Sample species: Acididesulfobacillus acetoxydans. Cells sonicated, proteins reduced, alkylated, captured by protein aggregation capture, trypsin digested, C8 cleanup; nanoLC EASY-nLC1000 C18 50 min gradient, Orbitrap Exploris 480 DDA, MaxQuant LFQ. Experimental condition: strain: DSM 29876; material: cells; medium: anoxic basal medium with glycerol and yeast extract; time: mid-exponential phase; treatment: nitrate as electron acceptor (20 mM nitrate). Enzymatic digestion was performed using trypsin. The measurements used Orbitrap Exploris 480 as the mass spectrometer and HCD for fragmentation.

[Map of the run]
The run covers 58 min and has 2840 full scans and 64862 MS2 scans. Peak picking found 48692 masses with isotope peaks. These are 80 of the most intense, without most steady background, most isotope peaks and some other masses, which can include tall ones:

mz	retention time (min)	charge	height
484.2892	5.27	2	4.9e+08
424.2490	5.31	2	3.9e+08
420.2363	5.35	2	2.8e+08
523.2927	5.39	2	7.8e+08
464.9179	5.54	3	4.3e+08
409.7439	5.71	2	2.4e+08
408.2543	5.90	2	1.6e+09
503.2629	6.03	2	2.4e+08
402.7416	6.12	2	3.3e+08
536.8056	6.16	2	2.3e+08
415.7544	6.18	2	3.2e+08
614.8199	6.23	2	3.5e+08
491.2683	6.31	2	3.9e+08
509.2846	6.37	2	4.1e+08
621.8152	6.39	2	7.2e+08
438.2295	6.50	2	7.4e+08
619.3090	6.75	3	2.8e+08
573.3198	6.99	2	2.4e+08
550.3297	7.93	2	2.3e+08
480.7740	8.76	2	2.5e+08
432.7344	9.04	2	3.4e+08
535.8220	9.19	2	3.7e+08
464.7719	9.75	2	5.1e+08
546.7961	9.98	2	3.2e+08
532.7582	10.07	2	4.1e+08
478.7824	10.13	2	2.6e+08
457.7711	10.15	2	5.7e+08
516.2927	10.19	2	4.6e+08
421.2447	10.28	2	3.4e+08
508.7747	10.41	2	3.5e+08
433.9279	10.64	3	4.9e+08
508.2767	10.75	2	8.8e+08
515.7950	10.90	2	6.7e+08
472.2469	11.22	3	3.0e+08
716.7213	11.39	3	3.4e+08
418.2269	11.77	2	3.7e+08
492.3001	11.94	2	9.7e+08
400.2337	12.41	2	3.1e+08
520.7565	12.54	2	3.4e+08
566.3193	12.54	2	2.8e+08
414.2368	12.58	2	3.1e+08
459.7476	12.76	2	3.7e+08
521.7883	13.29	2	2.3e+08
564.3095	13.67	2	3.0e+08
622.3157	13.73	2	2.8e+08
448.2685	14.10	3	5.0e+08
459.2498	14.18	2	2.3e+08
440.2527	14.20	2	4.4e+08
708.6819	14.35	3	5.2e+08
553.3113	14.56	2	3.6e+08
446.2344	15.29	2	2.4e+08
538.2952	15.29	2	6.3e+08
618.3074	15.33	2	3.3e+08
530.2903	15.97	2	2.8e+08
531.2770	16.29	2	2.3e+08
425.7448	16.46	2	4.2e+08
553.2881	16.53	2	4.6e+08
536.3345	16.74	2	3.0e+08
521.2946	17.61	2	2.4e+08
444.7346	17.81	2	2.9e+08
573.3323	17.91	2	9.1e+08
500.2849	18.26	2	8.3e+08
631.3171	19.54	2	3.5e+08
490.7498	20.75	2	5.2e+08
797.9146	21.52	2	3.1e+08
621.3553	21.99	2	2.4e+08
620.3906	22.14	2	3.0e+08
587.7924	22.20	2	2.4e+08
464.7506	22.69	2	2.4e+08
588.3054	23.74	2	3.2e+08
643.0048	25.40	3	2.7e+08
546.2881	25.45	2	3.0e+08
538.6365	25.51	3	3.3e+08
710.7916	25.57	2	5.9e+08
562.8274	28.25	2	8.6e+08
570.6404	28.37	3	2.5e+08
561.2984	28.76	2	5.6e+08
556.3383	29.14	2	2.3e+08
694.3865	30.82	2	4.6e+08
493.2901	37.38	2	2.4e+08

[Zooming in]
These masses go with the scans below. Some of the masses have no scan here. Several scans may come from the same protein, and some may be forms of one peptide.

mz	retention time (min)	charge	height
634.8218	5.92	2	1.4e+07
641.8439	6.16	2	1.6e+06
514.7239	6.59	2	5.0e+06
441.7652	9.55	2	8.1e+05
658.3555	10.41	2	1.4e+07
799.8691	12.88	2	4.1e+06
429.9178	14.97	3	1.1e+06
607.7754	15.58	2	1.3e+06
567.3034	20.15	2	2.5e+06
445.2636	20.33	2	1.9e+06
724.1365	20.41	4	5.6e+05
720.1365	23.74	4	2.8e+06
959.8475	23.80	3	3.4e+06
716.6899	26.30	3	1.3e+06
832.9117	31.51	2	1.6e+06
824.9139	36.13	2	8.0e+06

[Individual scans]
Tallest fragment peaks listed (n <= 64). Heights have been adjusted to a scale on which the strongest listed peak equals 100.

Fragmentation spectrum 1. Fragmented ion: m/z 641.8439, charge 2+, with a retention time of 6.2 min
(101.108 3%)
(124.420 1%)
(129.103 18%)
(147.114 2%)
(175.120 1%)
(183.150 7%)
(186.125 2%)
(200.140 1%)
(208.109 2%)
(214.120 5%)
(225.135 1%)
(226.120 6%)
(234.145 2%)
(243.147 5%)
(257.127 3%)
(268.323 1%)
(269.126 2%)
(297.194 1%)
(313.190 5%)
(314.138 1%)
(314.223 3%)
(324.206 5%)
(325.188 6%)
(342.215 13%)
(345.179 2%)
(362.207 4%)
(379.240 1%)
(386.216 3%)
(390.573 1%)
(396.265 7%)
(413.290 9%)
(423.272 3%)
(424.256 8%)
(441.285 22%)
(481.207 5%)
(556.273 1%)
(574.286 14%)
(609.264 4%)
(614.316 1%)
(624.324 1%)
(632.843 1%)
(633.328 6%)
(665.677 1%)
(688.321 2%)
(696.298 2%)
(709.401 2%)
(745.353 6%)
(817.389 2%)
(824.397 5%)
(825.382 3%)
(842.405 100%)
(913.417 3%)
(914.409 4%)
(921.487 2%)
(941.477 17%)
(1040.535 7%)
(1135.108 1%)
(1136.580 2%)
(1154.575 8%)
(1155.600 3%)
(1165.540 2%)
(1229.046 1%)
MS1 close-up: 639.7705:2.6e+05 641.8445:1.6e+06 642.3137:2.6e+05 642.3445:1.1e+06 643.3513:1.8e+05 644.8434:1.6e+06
Ranked matches:
1. KNVVPGNPDQSK: 0.99
Source protein: Cytochrome b6 (DEACI_0719, A0A8S0X3G3)
Annotated peaks: {"842.405": "y8", "441.285": "b4", "129.103": "y1-H2O", "941.477": "y9", "574.286": "y5", "342.215": "b3", "413.290": "a4", "1154.575": "y11", "424.256": "b4-NH3", "1040.535": "y10", "226.120": "b2-NH3", "325.188": "b3-NH3", "633.328": "p-NH3++", "745.353": "y7", "214.120": "NV internal", "243.147": "b2", "824.397": "y8-H2O", "313.190": "NVV internal", "481.207": "PGNPD internal", "324.206": "b3-H2O", "609.264": "PGNPDQ internal", "362.207": "y3", "423.272": "b4-H2O", "101.108": "a1", "825.382": "y8-NH3", "314.223": "a3", "921.487": "b9", "186.125": "NV-CO internal", "147.114": "y1", "688.321": "y6", "345.179": "y3-NH3", "709.401": "b7", "1136.580": "b11", "269.126": "PGN internal", "234.145": "y2", "225.135": "b2-H2O", "632.843": "p-H2O++", "556.273": "y5-H2O"}

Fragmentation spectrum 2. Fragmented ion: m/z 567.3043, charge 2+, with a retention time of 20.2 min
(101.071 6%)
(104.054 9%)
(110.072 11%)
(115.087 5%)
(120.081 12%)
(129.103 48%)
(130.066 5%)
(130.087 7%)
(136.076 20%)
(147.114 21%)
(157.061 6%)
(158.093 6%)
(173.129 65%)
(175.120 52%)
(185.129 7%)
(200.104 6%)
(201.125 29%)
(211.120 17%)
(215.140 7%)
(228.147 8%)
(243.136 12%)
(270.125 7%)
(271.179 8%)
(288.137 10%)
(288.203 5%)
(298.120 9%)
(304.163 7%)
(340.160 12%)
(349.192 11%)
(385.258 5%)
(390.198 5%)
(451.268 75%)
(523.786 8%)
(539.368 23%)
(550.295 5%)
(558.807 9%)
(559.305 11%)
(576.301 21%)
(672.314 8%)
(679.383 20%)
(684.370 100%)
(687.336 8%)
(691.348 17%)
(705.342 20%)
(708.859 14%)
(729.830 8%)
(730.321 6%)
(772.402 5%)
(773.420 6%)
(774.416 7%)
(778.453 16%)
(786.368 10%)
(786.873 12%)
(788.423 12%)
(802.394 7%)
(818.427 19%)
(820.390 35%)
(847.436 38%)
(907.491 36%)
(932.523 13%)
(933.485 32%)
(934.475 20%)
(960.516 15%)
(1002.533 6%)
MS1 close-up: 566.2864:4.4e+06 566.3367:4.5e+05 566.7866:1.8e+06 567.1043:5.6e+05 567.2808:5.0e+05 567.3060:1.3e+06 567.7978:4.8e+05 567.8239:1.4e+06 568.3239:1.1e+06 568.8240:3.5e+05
Ranked matches:
1. SLIENEVAMK: 0.99
Source protein: Uncharacterized protein (DEACI_2496, A0A8S0XXK7)
Annotated peaks: {"173.129": "a2", "129.103": "y1-H2O", "820.390": "y7", "933.485": "y8", "201.125": "b2", "147.114": "y1", "691.348": "y6", "349.192": "y3", "104.054": "imm. M", "523.786": "y9++", "802.394": "y7-H2O", "130.087": "y1-NH3"}
Likely also present: EWLESVNEK/2 at m/z 567.28, with y3 390.198, y5 576.301, y6 705.342, y7 818.427

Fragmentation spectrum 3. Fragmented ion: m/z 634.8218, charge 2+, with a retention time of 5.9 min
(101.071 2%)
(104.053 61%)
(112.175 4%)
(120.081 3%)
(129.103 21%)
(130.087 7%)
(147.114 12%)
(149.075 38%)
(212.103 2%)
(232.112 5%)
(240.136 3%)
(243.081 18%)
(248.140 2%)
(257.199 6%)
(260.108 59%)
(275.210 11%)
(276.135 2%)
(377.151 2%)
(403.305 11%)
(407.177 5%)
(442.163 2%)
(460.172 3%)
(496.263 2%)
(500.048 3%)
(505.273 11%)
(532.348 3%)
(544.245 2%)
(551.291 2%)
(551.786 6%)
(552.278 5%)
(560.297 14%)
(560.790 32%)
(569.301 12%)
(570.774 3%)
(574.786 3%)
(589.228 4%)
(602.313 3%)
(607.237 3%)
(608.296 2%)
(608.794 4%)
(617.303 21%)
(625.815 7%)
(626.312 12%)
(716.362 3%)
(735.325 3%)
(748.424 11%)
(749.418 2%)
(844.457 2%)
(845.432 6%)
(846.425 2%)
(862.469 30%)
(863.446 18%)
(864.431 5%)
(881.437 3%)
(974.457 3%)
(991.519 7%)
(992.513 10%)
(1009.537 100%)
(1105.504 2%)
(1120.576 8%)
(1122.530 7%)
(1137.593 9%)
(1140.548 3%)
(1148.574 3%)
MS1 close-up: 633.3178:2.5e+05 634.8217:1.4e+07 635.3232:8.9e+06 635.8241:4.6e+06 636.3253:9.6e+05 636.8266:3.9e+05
Ranked matches:
1. MQFNDTEKKK: 0.99
Source protein: Uncharacterized protein (DEACI_2496, A0A8S0XXK7)
Annotated peaks: {"1009.537": "y8", "104.053": "imm. M", "260.108": "b2", "560.790": "y9-NH3++", "862.469": "y7", "129.103": "y1-H2O", "243.081": "b2-NH3", "560.297": "y9-H2O++", "626.312": "p-NH3++", "147.114": "y1", "569.301": "y9++", "505.273": "y8++", "748.424": "y6", "403.305": "y3", "275.210": "y2", "992.513": "y8-NH3", "1137.593": "y9", "1120.576": "y9-NH3", "1122.530": "b9", "991.519": "y8-H2O", "625.815": "p-H2O++", "130.087": "y1-NH3", "257.199": "y2-H2O", "407.177": "b3", "232.112": "a2", "532.348": "y4", "460.172": "NDTE internal", "120.081": "imm. F", "496.263": "y8-H2O++", "276.135": "QF internal", "377.151": "FND internal", "248.140": "QF-CO internal", "844.457": "y7-H2O", "101.071": "imm. Q", "1105.504": "b9-NH3"}

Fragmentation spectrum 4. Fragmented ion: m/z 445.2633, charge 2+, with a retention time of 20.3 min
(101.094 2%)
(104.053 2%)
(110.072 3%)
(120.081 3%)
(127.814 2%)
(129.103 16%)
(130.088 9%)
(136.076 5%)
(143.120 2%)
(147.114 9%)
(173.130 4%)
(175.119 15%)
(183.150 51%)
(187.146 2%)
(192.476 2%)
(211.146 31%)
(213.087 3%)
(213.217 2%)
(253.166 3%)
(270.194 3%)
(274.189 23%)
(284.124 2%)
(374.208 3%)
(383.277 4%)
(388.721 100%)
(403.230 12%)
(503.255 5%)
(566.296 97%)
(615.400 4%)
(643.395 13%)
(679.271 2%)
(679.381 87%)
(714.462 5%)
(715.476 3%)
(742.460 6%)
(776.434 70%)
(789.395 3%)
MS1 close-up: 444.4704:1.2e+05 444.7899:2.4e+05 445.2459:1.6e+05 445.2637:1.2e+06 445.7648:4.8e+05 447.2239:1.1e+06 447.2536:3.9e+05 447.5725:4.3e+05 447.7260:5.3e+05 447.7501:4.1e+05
Ranked matches:
1. IPLYEVR: 0.99
Source protein: GrpB/Dephospho-CoA kinase (DEACI_1106, A0A8S0VW74)
Annotated peaks: {"388.721": "y6++", "566.296": "y4", "679.381": "y5", "776.434": "y6", "183.150": "a2", "211.146": "b2", "274.189": "y2", "175.119": "y1", "403.230": "y3", "136.076": "imm. Y", "503.255": "PLYE internal", "374.208": "PLY internal"}

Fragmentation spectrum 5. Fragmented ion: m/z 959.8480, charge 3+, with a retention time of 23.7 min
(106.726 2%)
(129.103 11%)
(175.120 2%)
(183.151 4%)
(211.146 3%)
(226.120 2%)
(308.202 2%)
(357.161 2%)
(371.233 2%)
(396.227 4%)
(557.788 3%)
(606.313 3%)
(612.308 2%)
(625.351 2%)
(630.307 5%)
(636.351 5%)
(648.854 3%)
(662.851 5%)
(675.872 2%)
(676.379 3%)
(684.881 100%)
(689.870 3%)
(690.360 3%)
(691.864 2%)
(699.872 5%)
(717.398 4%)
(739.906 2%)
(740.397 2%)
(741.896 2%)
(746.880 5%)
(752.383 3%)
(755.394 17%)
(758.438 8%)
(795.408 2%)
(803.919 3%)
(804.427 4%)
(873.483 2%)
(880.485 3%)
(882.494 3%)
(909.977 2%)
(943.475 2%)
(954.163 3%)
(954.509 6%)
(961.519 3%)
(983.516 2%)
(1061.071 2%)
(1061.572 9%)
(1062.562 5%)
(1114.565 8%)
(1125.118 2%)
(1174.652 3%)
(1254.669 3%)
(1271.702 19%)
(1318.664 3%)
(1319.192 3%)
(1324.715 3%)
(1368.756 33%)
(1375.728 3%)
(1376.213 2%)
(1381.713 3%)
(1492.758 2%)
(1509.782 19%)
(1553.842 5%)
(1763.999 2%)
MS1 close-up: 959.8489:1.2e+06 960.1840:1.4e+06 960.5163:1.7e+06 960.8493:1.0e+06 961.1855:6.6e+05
Ranked matches:
1. KLEGSDKPQMPIGQPPLTSDQIQTIR: 0.99
Source protein: Cytochrome b6 (DEACI_0719, A0A8S0X3G3)
Annotated peaks: {"684.881": "y12++", "1368.756": "y12", "1509.782": "b14", "1271.702": "y11", "755.394": "b14++", "1061.572": "y9", "1114.565": "b10", "746.880": "b14-NH3++", "1553.842": "y14", "662.851": "b12++", "636.351": "y11++", "630.307": "b6", "183.151": "PI-CO internal", "804.427": "b15++ 13C", "396.227": "PIGQ internal", "882.494": "y16++", "803.919": "b15++", "676.379": "y12-NH3++", "1318.664": "y24++", "954.163": "p-NH3+++", "1174.652": "y10", "1381.713": "b13", "606.313": "b11++", "211.146": "PI internal", "1254.669": "y11-NH3", "1324.715": "b12", "557.788": "b10++", "873.483": "y7", "675.872": "y12-H2O++", "371.233": "b3", "983.516": "b9", "226.120": "PQ internal", "175.120": "y1", "1763.999": "y16", "740.397": "b7-H2O", "357.161": "PQM internal", "739.906": "y13-H2O++", "795.408": "b15-NH3++", "1492.758": "b14-NH3", "943.475": "y8-NH3", "612.308": "b6-H2O"}

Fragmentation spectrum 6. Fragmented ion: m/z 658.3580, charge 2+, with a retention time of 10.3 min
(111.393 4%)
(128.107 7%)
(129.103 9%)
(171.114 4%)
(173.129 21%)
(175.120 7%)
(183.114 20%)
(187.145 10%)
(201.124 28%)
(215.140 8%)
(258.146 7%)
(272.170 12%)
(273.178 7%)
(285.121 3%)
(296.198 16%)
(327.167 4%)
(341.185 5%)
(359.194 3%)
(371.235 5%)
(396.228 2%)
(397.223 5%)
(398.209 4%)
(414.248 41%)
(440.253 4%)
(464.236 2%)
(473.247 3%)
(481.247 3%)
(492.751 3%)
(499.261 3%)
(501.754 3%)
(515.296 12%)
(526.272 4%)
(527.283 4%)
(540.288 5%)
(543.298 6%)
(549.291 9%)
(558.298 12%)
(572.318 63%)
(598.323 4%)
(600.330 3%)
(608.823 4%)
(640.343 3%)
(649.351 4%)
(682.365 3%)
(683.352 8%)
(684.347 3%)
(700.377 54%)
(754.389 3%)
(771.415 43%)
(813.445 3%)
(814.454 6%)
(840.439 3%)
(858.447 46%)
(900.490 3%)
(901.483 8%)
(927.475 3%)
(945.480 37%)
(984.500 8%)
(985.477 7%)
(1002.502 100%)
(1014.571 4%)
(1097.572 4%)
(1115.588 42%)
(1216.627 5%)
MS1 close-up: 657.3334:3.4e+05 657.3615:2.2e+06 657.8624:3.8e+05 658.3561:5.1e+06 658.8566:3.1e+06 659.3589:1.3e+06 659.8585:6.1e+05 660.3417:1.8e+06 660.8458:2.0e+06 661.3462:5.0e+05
Ranked matches:
1. VTLGSSAQGTPAAR: 0.99
Source protein: Flagellar motor switch FliN/Type III secretion HrcQb (DEACI_0262, A0A8S0X717)
Annotated peaks: {"1002.502": "y11", "572.318": "y6", "700.377": "y7", "858.447": "y9", "771.415": "y8", "1115.588": "y12", "414.248": "y4", "945.480": "y10", "201.124": "b2", "173.129": "a2", "183.114": "b2-H2O", "296.198": "b3-H2O", "515.296": "y5", "558.298": "y12++", "187.145": "TL-CO internal", "549.291": "y12-H2O++", "683.352": "y7-NH3", "984.500": "y11-H2O", "215.140": "TL internal", "175.120": "y1", "258.146": "LGS internal", "985.477": "y11-NH3", "397.223": "y4-NH3", "1216.627": "y13", "341.185": "TPAA internal", "371.235": "b4", "608.823": "y13++", "327.167": "GTPA internal", "598.323": "b7-H2O", "1097.572": "y12-H2O", "171.114": "LG internal", "649.351": "p-H2O++", "440.253": "b5-H2O", "527.283": "b6-H2O", "492.751": "y11-H2O++", "927.475": "y10-H2O", "682.365": "y7-H2O", "754.389": "y8-NH3", "359.194": "TLGS internal", "840.439": "y9-H2O", "501.754": "y11++", "473.247": "y10++", "464.236": "y10-H2O++"}

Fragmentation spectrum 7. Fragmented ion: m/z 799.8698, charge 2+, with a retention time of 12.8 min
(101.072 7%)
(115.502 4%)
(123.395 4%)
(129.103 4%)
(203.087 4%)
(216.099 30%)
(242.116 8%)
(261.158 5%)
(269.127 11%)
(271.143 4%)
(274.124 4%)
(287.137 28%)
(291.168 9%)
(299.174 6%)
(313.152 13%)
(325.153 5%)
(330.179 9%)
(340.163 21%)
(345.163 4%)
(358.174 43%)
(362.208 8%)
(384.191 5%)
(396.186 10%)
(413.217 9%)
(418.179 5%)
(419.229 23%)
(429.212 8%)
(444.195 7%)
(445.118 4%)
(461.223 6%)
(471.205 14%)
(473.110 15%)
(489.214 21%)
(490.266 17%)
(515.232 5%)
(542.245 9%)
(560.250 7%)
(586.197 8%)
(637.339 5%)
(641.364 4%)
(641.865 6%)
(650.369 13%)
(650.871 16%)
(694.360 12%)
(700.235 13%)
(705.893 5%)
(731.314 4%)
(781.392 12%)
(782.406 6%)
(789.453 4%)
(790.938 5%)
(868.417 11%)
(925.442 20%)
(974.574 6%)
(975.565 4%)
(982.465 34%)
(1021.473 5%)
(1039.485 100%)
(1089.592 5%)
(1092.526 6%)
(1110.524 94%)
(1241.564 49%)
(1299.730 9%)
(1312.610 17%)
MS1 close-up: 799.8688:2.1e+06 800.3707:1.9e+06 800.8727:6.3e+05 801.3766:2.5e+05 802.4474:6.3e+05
Ranked matches:
1. SGAAAMAGGGSSGFAGAGSK: 0.99
Source protein: Flagellar motor switch FliN/Type III secretion HrcQb (DEACI_0262, A0A8S0X717)
Annotated peaks: {"1039.485": "y13", "1110.524": "y14", "1241.564": "y15", "358.174": "b5", "982.465": "y12", "216.099": "b3", "287.137": "b4", "419.229": "y5", "489.214": "b6", "340.163": "b5-H2O", "925.442": "y11", "1312.610": "y16", "490.266": "y6", "471.205": "b6-H2O", "694.360": "y8", "781.392": "y9", "868.417": "y10", "269.127": "b4-H2O", "542.245": "b7-H2O", "291.168": "y3", "330.179": "a5", "362.208": "y4", "560.250": "b7", "1092.526": "y14-H2O", "461.223": "a6", "1021.473": "y13-H2O", "637.339": "y7", "271.143": "GAAA internal", "345.163": "AAAM internal", "203.087": "AM internal", "274.124": "AAM internal", "129.103": "y1-H2O", "731.314": "b10"}

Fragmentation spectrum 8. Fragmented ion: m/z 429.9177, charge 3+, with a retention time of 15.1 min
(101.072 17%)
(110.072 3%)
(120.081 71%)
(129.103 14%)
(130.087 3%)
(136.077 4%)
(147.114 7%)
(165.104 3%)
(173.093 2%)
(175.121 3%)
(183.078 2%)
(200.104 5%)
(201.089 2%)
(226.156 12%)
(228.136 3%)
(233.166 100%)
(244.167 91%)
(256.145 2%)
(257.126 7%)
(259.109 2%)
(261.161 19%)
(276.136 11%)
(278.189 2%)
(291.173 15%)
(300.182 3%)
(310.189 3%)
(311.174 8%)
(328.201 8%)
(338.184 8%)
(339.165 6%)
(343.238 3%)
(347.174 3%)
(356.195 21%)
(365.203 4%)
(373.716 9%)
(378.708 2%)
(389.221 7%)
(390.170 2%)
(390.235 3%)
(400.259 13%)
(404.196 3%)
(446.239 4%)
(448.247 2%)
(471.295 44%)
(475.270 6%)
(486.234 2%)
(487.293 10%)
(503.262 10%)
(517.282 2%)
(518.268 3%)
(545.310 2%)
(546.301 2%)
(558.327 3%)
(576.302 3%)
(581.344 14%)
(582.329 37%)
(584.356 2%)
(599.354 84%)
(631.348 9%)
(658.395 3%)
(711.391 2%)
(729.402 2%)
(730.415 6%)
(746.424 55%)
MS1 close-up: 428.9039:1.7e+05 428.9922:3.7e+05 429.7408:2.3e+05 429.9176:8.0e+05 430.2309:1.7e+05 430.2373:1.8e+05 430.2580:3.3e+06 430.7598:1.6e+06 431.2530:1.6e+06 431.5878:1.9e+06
Ranked matches:
1. KPYELVAPVSGK: 0.90
Source protein: Glucose-specific phosphotransferase enzyme IIA component (DEACI_2007, A0A8S0WZY5)
Annotated peaks: {"129.103": "y1-H2O", "226.156": "b2", "487.293": "y5", "631.348": "b5", "147.114": "y1", "389.221": "b3", "730.415": "b6", "136.077": "imm. Y", "558.327": "y6", "390.235": "y4", "518.268": "b4", "130.087": "y1-NH3"}
Likely also present: LFQAGVPK/2 at m/z 430.26, with y2 244.167, b2 261.161, y3 343.238, y4 400.259, y5 471.295, b5 517.282, y6 599.354, y7 746.424

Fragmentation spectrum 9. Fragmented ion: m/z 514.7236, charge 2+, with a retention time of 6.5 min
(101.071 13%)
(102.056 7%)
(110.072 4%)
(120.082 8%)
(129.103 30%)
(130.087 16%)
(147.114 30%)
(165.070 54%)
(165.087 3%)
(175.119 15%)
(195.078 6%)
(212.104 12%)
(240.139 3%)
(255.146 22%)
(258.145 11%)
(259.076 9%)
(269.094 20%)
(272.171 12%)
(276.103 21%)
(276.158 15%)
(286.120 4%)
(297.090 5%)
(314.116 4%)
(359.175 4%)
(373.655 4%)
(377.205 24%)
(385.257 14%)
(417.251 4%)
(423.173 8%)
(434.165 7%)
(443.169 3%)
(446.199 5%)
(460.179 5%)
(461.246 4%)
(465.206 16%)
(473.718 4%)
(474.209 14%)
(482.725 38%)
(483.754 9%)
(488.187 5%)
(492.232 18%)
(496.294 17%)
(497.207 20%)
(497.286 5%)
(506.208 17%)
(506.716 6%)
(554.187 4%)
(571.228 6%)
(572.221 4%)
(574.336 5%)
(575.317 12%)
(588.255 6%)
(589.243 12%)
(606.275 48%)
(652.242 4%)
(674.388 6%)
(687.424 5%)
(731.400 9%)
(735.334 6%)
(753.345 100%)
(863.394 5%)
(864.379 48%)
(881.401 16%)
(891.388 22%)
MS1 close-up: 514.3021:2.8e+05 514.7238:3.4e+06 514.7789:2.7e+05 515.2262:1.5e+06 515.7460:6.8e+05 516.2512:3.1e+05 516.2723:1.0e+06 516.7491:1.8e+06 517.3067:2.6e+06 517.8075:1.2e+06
Ranked matches:
1. M(+15.99)QFNDTEK: 0.99
Source protein: Uncharacterized protein (DEACI_2496, A0A8S0XXK7)
Annotated peaks: {"753.345": "y6", "864.379": "y7-NH3", "606.275": "y5", "482.725": "p-CH4SO++", "147.114": "y1", "129.103": "y1-H2O", "377.205": "y3", "276.103": "b2", "492.232": "y4", "506.208": "p-NH3++", "130.087": "y1-NH3", "881.401": "y7", "276.158": "y2", "101.071": "imm. Q", "589.243": "y5-NH3", "212.104": "b2-CH4SO", "258.145": "y2-H2O", "259.076": "b2-NH3", "423.173": "b3", "120.082": "imm. F", "102.056": "imm. E", "735.334": "y6-H2O", "863.394": "y7-H2O", "359.175": "b3-CH4SO", "652.242": "b5"}

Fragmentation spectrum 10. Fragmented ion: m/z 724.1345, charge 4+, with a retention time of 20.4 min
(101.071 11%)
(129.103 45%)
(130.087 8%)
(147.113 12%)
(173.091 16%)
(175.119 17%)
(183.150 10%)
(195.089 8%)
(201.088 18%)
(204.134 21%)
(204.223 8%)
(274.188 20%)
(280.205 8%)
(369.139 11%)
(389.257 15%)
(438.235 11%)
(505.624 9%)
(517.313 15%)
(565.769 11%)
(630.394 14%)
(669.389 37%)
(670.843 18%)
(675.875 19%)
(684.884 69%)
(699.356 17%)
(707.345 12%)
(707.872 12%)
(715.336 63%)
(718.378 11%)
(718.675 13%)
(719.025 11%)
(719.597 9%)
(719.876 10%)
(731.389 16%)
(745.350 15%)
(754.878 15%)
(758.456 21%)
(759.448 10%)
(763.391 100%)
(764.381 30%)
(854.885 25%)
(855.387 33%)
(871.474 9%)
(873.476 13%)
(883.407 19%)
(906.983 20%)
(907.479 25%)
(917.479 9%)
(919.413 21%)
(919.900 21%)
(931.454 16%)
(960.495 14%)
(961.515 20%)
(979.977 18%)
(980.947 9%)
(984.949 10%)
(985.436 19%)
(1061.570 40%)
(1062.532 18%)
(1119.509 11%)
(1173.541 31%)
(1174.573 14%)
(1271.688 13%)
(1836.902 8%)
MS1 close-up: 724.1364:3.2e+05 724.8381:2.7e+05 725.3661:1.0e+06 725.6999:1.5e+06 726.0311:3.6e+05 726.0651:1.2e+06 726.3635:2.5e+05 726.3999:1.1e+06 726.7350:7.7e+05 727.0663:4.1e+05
Against scan 5, this peptide measures about 15.99 Da heavier. Shared peaks include that scan's y1, y7, y9, y11 and y12++. Shifted by that mass, divided by the ion's charge: scan 5's b10++ to 565.769, b12++ to 670.843, b14++ to 763.391.
Ranked matches:
1. KLEGSDKPQM(+15.99)PIGQPPLTSDQIQTIR: 0.99
Source protein: Cytochrome b6 (DEACI_0719, A0A8S0X3G3)
Annotated peaks: {"763.391": "b14++", "684.884": "y12++", "1061.570": "y9", "758.456": "y6", "675.875": "y12-H2O++", "670.843": "b12++", "699.356": "b13++", "175.119": "y1", "389.257": "y3", "754.878": "b14-NH3++", "517.313": "y4", "960.495": "y8", "630.394": "y5", "873.476": "y7", "1271.688": "y11", "101.071": "imm. Q", "565.769": "b10++", "719.876": "p-NH3++++"}

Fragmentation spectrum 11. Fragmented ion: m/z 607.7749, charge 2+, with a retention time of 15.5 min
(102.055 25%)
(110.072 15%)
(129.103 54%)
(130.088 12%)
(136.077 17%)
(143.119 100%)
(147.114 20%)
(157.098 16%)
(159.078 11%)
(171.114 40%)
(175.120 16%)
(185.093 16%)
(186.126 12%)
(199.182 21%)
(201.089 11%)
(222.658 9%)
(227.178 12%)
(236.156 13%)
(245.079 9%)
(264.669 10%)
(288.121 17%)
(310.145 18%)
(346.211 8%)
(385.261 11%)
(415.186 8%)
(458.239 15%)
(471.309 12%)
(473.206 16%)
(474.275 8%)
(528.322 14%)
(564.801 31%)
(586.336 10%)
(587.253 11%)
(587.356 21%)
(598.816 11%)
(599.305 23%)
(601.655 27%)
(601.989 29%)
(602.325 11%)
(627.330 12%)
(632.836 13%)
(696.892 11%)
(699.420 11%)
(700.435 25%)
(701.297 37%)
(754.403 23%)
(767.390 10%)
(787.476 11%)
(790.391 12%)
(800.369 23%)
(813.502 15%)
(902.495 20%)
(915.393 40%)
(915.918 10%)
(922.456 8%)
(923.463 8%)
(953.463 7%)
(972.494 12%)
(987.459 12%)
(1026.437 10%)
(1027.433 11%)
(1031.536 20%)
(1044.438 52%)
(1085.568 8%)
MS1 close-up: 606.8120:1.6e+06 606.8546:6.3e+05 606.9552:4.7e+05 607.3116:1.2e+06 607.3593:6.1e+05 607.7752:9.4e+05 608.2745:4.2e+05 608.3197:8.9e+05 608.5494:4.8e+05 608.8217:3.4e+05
Ranked matches:
1. GLEDVNNYM(+31.99)K: 0.90
Source protein: Uncharacterized protein (DEACI_2496, A0A8S0XXK7)
Annotated peaks: {"143.119": "a2", "129.103": "y1-H2O", "1044.438": "y8", "915.393": "y7", "171.114": "b2", "701.297": "y5", "102.055": "imm. E", "800.369": "y6", "147.114": "y1", "310.145": "y2", "136.077": "imm. Y", "473.206": "y3", "130.088": "y1-NH3", "587.253": "y4", "415.186": "b4"}

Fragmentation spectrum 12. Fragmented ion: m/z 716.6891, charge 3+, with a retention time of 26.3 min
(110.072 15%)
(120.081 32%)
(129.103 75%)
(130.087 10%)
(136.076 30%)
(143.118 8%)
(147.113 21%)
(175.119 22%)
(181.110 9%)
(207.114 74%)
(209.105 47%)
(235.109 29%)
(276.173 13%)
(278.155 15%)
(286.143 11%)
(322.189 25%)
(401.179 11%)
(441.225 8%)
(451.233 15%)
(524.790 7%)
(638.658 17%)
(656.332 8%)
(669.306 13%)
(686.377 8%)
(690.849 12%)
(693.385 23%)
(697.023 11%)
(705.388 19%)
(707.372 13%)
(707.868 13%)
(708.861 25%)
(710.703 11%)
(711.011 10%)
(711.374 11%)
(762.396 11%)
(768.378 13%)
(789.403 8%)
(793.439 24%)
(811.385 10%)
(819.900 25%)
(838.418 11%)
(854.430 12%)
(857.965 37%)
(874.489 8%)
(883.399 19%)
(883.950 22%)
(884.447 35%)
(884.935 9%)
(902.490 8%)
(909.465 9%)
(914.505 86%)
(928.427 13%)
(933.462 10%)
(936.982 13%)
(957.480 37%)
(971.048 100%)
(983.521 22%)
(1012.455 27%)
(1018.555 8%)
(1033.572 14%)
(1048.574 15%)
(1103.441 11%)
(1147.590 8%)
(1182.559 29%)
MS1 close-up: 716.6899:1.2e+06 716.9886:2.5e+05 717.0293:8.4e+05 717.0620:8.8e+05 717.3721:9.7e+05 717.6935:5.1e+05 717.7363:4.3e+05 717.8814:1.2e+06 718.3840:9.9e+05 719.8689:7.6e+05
Ranked matches:
1. SFFKEQAKGLEDVNNYMK: 0.99
Source protein: Uncharacterized protein (DEACI_2496, A0A8S0XXK7)
Annotated peaks: {"129.103": "y1-H2O", "207.114": "a2", "957.480": "y16++", "884.447": "y15++ 13C", "120.081": "imm. F", "136.076": "imm. Y", "1182.559": "y10", "235.109": "b2", "1012.455": "y8", "819.900": "y14++", "883.950": "y15++", "147.113": "y1", "883.399": "y7", "638.658": "y16+++", "278.155": "y2", "669.306": "y5", "768.378": "y6", "854.430": "b15++", "690.849": "b12++", "838.418": "b7", "711.011": "p-NH3+++", "130.087": "y1-NH3", "811.385": "y14-NH3++", "441.225": "y3"}
Likely also present: REDGVVLVDFER/2 at m/z 717.37, with y1 175.119, b3 401.179, y3 451.233, b9 983.521, y9 1033.572

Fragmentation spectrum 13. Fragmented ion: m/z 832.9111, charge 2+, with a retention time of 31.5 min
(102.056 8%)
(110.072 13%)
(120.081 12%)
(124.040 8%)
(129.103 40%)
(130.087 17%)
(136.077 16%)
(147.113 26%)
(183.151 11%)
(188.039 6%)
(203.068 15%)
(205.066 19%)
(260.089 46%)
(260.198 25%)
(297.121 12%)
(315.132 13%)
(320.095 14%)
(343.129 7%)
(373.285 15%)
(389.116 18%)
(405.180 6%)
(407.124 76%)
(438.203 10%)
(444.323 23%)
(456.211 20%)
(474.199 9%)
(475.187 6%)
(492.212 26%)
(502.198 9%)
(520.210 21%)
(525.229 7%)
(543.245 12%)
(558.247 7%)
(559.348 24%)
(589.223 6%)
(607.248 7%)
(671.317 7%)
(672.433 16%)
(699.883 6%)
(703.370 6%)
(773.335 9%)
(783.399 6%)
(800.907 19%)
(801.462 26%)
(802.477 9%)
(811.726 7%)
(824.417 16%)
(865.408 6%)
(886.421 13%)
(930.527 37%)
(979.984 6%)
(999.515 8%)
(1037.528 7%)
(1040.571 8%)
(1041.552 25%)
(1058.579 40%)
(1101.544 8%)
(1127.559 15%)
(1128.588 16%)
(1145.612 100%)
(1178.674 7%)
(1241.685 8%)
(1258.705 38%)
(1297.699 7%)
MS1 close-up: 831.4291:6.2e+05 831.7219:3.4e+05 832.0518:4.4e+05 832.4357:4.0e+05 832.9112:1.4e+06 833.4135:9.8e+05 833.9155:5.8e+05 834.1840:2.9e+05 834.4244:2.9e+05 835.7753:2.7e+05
Ranked matches:
1. SDGM(+15.99)LSQEEIDALLK: 0.99
Source protein: Flagellar motor switch FliN/Type III secretion HrcQb (DEACI_0262, A0A8S0X717)
Annotated peaks: {"1145.612": "y10", "407.124": "b4", "260.089": "b3", "129.103": "y1-H2O", "1058.579": "y9", "1258.705": "y11", "930.527": "y8", "147.113": "y1", "492.212": "a5", "260.198": "y2", "1041.552": "y9-NH3", "559.348": "y5", "444.323": "y4", "520.210": "b5", "456.211": "b5-CH4SO", "205.066": "GM(+15.99) internal", "800.907": "p-CH4SO++", "389.116": "b4-H2O", "130.087": "y1-NH3", "672.433": "y6", "1128.588": "y10-NH3", "373.285": "y3", "203.068": "b2", "320.095": "DGM(+15.99) internal", "543.245": "b6-CH4SO", "502.198": "b5-H2O", "102.056": "imm. E", "1040.571": "y9-H2O", "1241.685": "y11-NH3", "607.248": "b6", "343.129": "b4-CH4SO", "405.180": "GM(+15.99)LS internal", "589.223": "b6-H2O", "703.370": "y12++"}

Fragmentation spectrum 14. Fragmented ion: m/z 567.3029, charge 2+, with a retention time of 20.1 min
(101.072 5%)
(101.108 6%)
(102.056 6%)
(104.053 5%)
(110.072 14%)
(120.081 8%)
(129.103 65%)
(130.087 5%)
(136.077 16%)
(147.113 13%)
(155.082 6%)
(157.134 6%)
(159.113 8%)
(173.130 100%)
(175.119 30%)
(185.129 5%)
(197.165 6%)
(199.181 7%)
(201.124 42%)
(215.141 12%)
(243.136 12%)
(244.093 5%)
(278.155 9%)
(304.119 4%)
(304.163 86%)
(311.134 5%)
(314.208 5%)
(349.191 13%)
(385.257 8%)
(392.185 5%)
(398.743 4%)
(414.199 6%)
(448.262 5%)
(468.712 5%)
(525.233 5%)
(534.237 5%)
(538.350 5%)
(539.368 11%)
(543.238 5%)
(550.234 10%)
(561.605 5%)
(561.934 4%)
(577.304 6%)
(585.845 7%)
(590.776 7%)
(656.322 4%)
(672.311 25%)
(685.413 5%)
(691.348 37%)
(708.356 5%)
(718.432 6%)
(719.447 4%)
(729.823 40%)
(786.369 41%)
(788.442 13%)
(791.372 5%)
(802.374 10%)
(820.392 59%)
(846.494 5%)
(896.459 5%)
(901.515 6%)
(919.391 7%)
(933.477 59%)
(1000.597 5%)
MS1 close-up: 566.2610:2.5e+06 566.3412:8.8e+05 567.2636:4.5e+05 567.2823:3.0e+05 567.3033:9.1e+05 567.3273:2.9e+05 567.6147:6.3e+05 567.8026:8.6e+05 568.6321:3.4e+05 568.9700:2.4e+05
The same precursor as scan 2 and at about the same time. Recurring here: that scan's b2, y1, y3, y6, y7 and y8.
Ranked matches:
1. SLIENEVAMK: 0.99
Source protein: Uncharacterized protein (DEACI_2496, A0A8S0XXK7)
Annotated peaks: {"173.130": "a2", "129.103": "y1-H2O", "820.392": "y7", "933.477": "y8", "201.124": "b2", "691.348": "y6", "349.191": "y3", "147.113": "y1", "802.374": "y7-H2O", "278.155": "y2", "102.056": "imm. E", "101.108": "imm. K", "414.199": "NEVA internal", "577.304": "y5", "448.262": "y4", "130.087": "y1-NH3", "104.053": "imm. M", "314.208": "b3"}

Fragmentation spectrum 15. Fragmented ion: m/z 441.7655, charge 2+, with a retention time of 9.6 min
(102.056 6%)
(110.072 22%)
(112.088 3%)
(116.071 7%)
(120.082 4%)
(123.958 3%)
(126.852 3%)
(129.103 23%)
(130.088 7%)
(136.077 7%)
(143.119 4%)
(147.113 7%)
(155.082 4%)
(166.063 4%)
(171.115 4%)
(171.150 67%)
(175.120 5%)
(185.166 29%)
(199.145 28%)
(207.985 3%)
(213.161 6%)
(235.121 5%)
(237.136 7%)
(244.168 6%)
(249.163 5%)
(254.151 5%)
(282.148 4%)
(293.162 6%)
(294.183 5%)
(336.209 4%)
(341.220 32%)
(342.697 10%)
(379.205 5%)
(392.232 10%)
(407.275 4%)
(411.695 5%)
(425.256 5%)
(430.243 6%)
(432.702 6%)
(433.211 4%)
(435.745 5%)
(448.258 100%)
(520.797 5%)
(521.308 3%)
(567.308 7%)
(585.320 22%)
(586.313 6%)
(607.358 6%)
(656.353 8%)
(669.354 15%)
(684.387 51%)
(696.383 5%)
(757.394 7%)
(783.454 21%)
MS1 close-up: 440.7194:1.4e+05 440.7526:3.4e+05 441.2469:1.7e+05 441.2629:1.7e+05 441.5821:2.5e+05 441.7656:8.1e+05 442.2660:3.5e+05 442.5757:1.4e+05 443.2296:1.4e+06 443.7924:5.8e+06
Ranked matches:
1. VVVHPGFK: 0.99
Source protein: Cytochrome b6 (DEACI_0719, A0A8S0X3G3)
Annotated peaks: {"448.258": "y4", "171.150": "a2", "684.387": "y6", "199.145": "b2", "129.103": "y1-H2O", "110.072": "imm. H", "585.320": "y5", "783.454": "y7", "342.697": "y6++", "392.232": "y7++", "237.136": "VH internal", "147.113": "y1", "130.088": "y1-NH3", "293.162": "y5++", "294.183": "y2", "235.121": "HP internal", "155.082": "PG internal", "120.082": "imm. F"}

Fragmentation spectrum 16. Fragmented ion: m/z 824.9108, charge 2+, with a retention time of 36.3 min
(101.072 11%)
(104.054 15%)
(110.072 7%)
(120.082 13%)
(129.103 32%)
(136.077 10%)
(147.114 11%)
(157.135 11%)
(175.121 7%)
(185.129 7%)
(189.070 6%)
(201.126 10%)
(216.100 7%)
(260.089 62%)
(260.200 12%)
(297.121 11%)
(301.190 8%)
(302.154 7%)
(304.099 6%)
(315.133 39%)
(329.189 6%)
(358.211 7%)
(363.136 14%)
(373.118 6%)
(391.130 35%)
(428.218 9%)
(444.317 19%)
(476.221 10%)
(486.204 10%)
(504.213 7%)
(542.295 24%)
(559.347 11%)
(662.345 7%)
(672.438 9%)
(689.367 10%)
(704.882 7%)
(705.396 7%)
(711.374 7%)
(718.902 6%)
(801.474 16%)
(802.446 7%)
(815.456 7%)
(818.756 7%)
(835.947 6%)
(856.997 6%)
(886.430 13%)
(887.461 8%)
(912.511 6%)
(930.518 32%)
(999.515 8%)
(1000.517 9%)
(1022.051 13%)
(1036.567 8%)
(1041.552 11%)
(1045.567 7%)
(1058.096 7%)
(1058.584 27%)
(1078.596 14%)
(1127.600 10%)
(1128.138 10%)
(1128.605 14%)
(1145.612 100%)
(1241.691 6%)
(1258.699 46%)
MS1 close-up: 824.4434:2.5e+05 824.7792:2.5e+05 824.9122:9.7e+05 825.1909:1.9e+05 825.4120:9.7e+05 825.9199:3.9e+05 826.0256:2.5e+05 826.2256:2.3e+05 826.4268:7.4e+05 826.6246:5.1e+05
Against scan 13, the neutral mass is about 16.00 Da lighter. Shared peaks include that scan's y2, y4, y5, y6, y8, y9, y10 and y11. Shifted by that mass: scan 13's b4 to 391.130, b5 to 504.213.
Ranked matches:
1. SDGMLSQEEIDALLK: 0.99
Source protein: Flagellar motor switch FliN/Type III secretion HrcQb (DEACI_0262, A0A8S0X717)
Annotated peaks: {"1145.612": "y10", "260.089": "b3", "1258.699": "y11", "391.130": "b4", "129.103": "y1-H2O", "930.518": "y8", "1058.584": "y9", "444.317": "y4", "801.474": "y7", "104.054": "imm. M", "1128.605": "y10-NH3", "363.136": "a4", "260.200": "y2", "147.114": "y1", "1041.552": "y9-NH3", "157.135": "AL-CO internal", "101.072": "imm. Q", "559.347": "y5", "1127.600": "y10-H2O", "486.204": "b5-H2O", "201.126": "LS internal", "476.221": "a5", "672.438": "y6", "302.154": "GML internal", "185.129": "AL internal", "504.213": "b5", "216.100": "SQ internal", "304.099": "DGM internal", "1241.691": "y11-NH3", "912.511": "y8-H2O", "189.070": "GM internal", "373.118": "b4-H2O"}

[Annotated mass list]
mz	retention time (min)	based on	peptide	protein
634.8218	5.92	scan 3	MQFNDTEKKK	Uncharacterized protein (A0A8S0XXK7)
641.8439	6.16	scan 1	KNVVPGNPDQSK	Cytochrome b6 (A0A8S0X3G3)
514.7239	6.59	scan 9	M(+15.99)QFNDTEK	Uncharacterized protein (A0A8S0XXK7)
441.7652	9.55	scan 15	VVVHPGFK	Cytochrome b6 (A0A8S0X3G3)
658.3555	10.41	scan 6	VTLGSSAQGTPAAR	Flagellar motor switch FliN/Type III secretion HrcQb (A0A8S0X717)
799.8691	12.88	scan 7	SGAAAMAGGGSSGFAGAGSK	Flagellar motor switch FliN/Type III secretion HrcQb (A0A8S0X717)
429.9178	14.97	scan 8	KPYELVAPVSGK	Glucose-specific phosphotransferase enzyme IIA component (A0A8S0WZY5)
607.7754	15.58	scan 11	GLEDVNNYM(+31.99)K	Uncharacterized protein (A0A8S0XXK7)
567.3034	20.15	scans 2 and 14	SLIENEVAMK	Uncharacterized protein (A0A8S0XXK7)
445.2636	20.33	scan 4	IPLYEVR	GrpB/Dephospho-CoA kinase (A0A8S0VW74)
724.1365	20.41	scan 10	KLEGSDKPQM(+15.99)PIGQPPLTSDQIQTIR	Cytochrome b6 (A0A8S0X3G3)
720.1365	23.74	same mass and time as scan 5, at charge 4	KLEGSDKPQMPIGQPPLTSDQIQTIR	Cytochrome b6 (A0A8S0X3G3)
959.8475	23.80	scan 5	KLEGSDKPQMPIGQPPLTSDQIQTIR	Cytochrome b6 (A0A8S0X3G3)
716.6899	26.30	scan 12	SFFKEQAKGLEDVNNYMK	Uncharacterized protein (A0A8S0XXK7)
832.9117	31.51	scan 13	SDGM(+15.99)LSQEEIDALLK	Flagellar motor switch FliN/Type III secretion HrcQb (A0A8S0X717)
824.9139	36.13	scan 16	SDGMLSQEEIDALLK	Flagellar motor switch FliN/Type III secretion HrcQb (A0A8S0X717)

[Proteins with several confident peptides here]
- Scans 1, 5, 10 and 15: 3 peptides of Cytochrome b6 (DEACI_0719, A0A8S0X3G3). These scans cover residues 361-368, 400-411 and 415-440 of its 450 residues.
- Scans 2, 3, 9, 11, 12 and 14: 5 peptides of Uncharacterized protein (DEACI_2496, A0A8S0XXK7). These scans cover residues 1-10, 20-29 and 45-62 of its 69 residues.
- Scans 6, 7, 13 and 16: 3 peptides of Flagellar motor switch FliN/Type III secretion HrcQb (DEACI_0262, A0A8S0X717). These scans cover residues 2-16 and 242-275 of its 436 residues.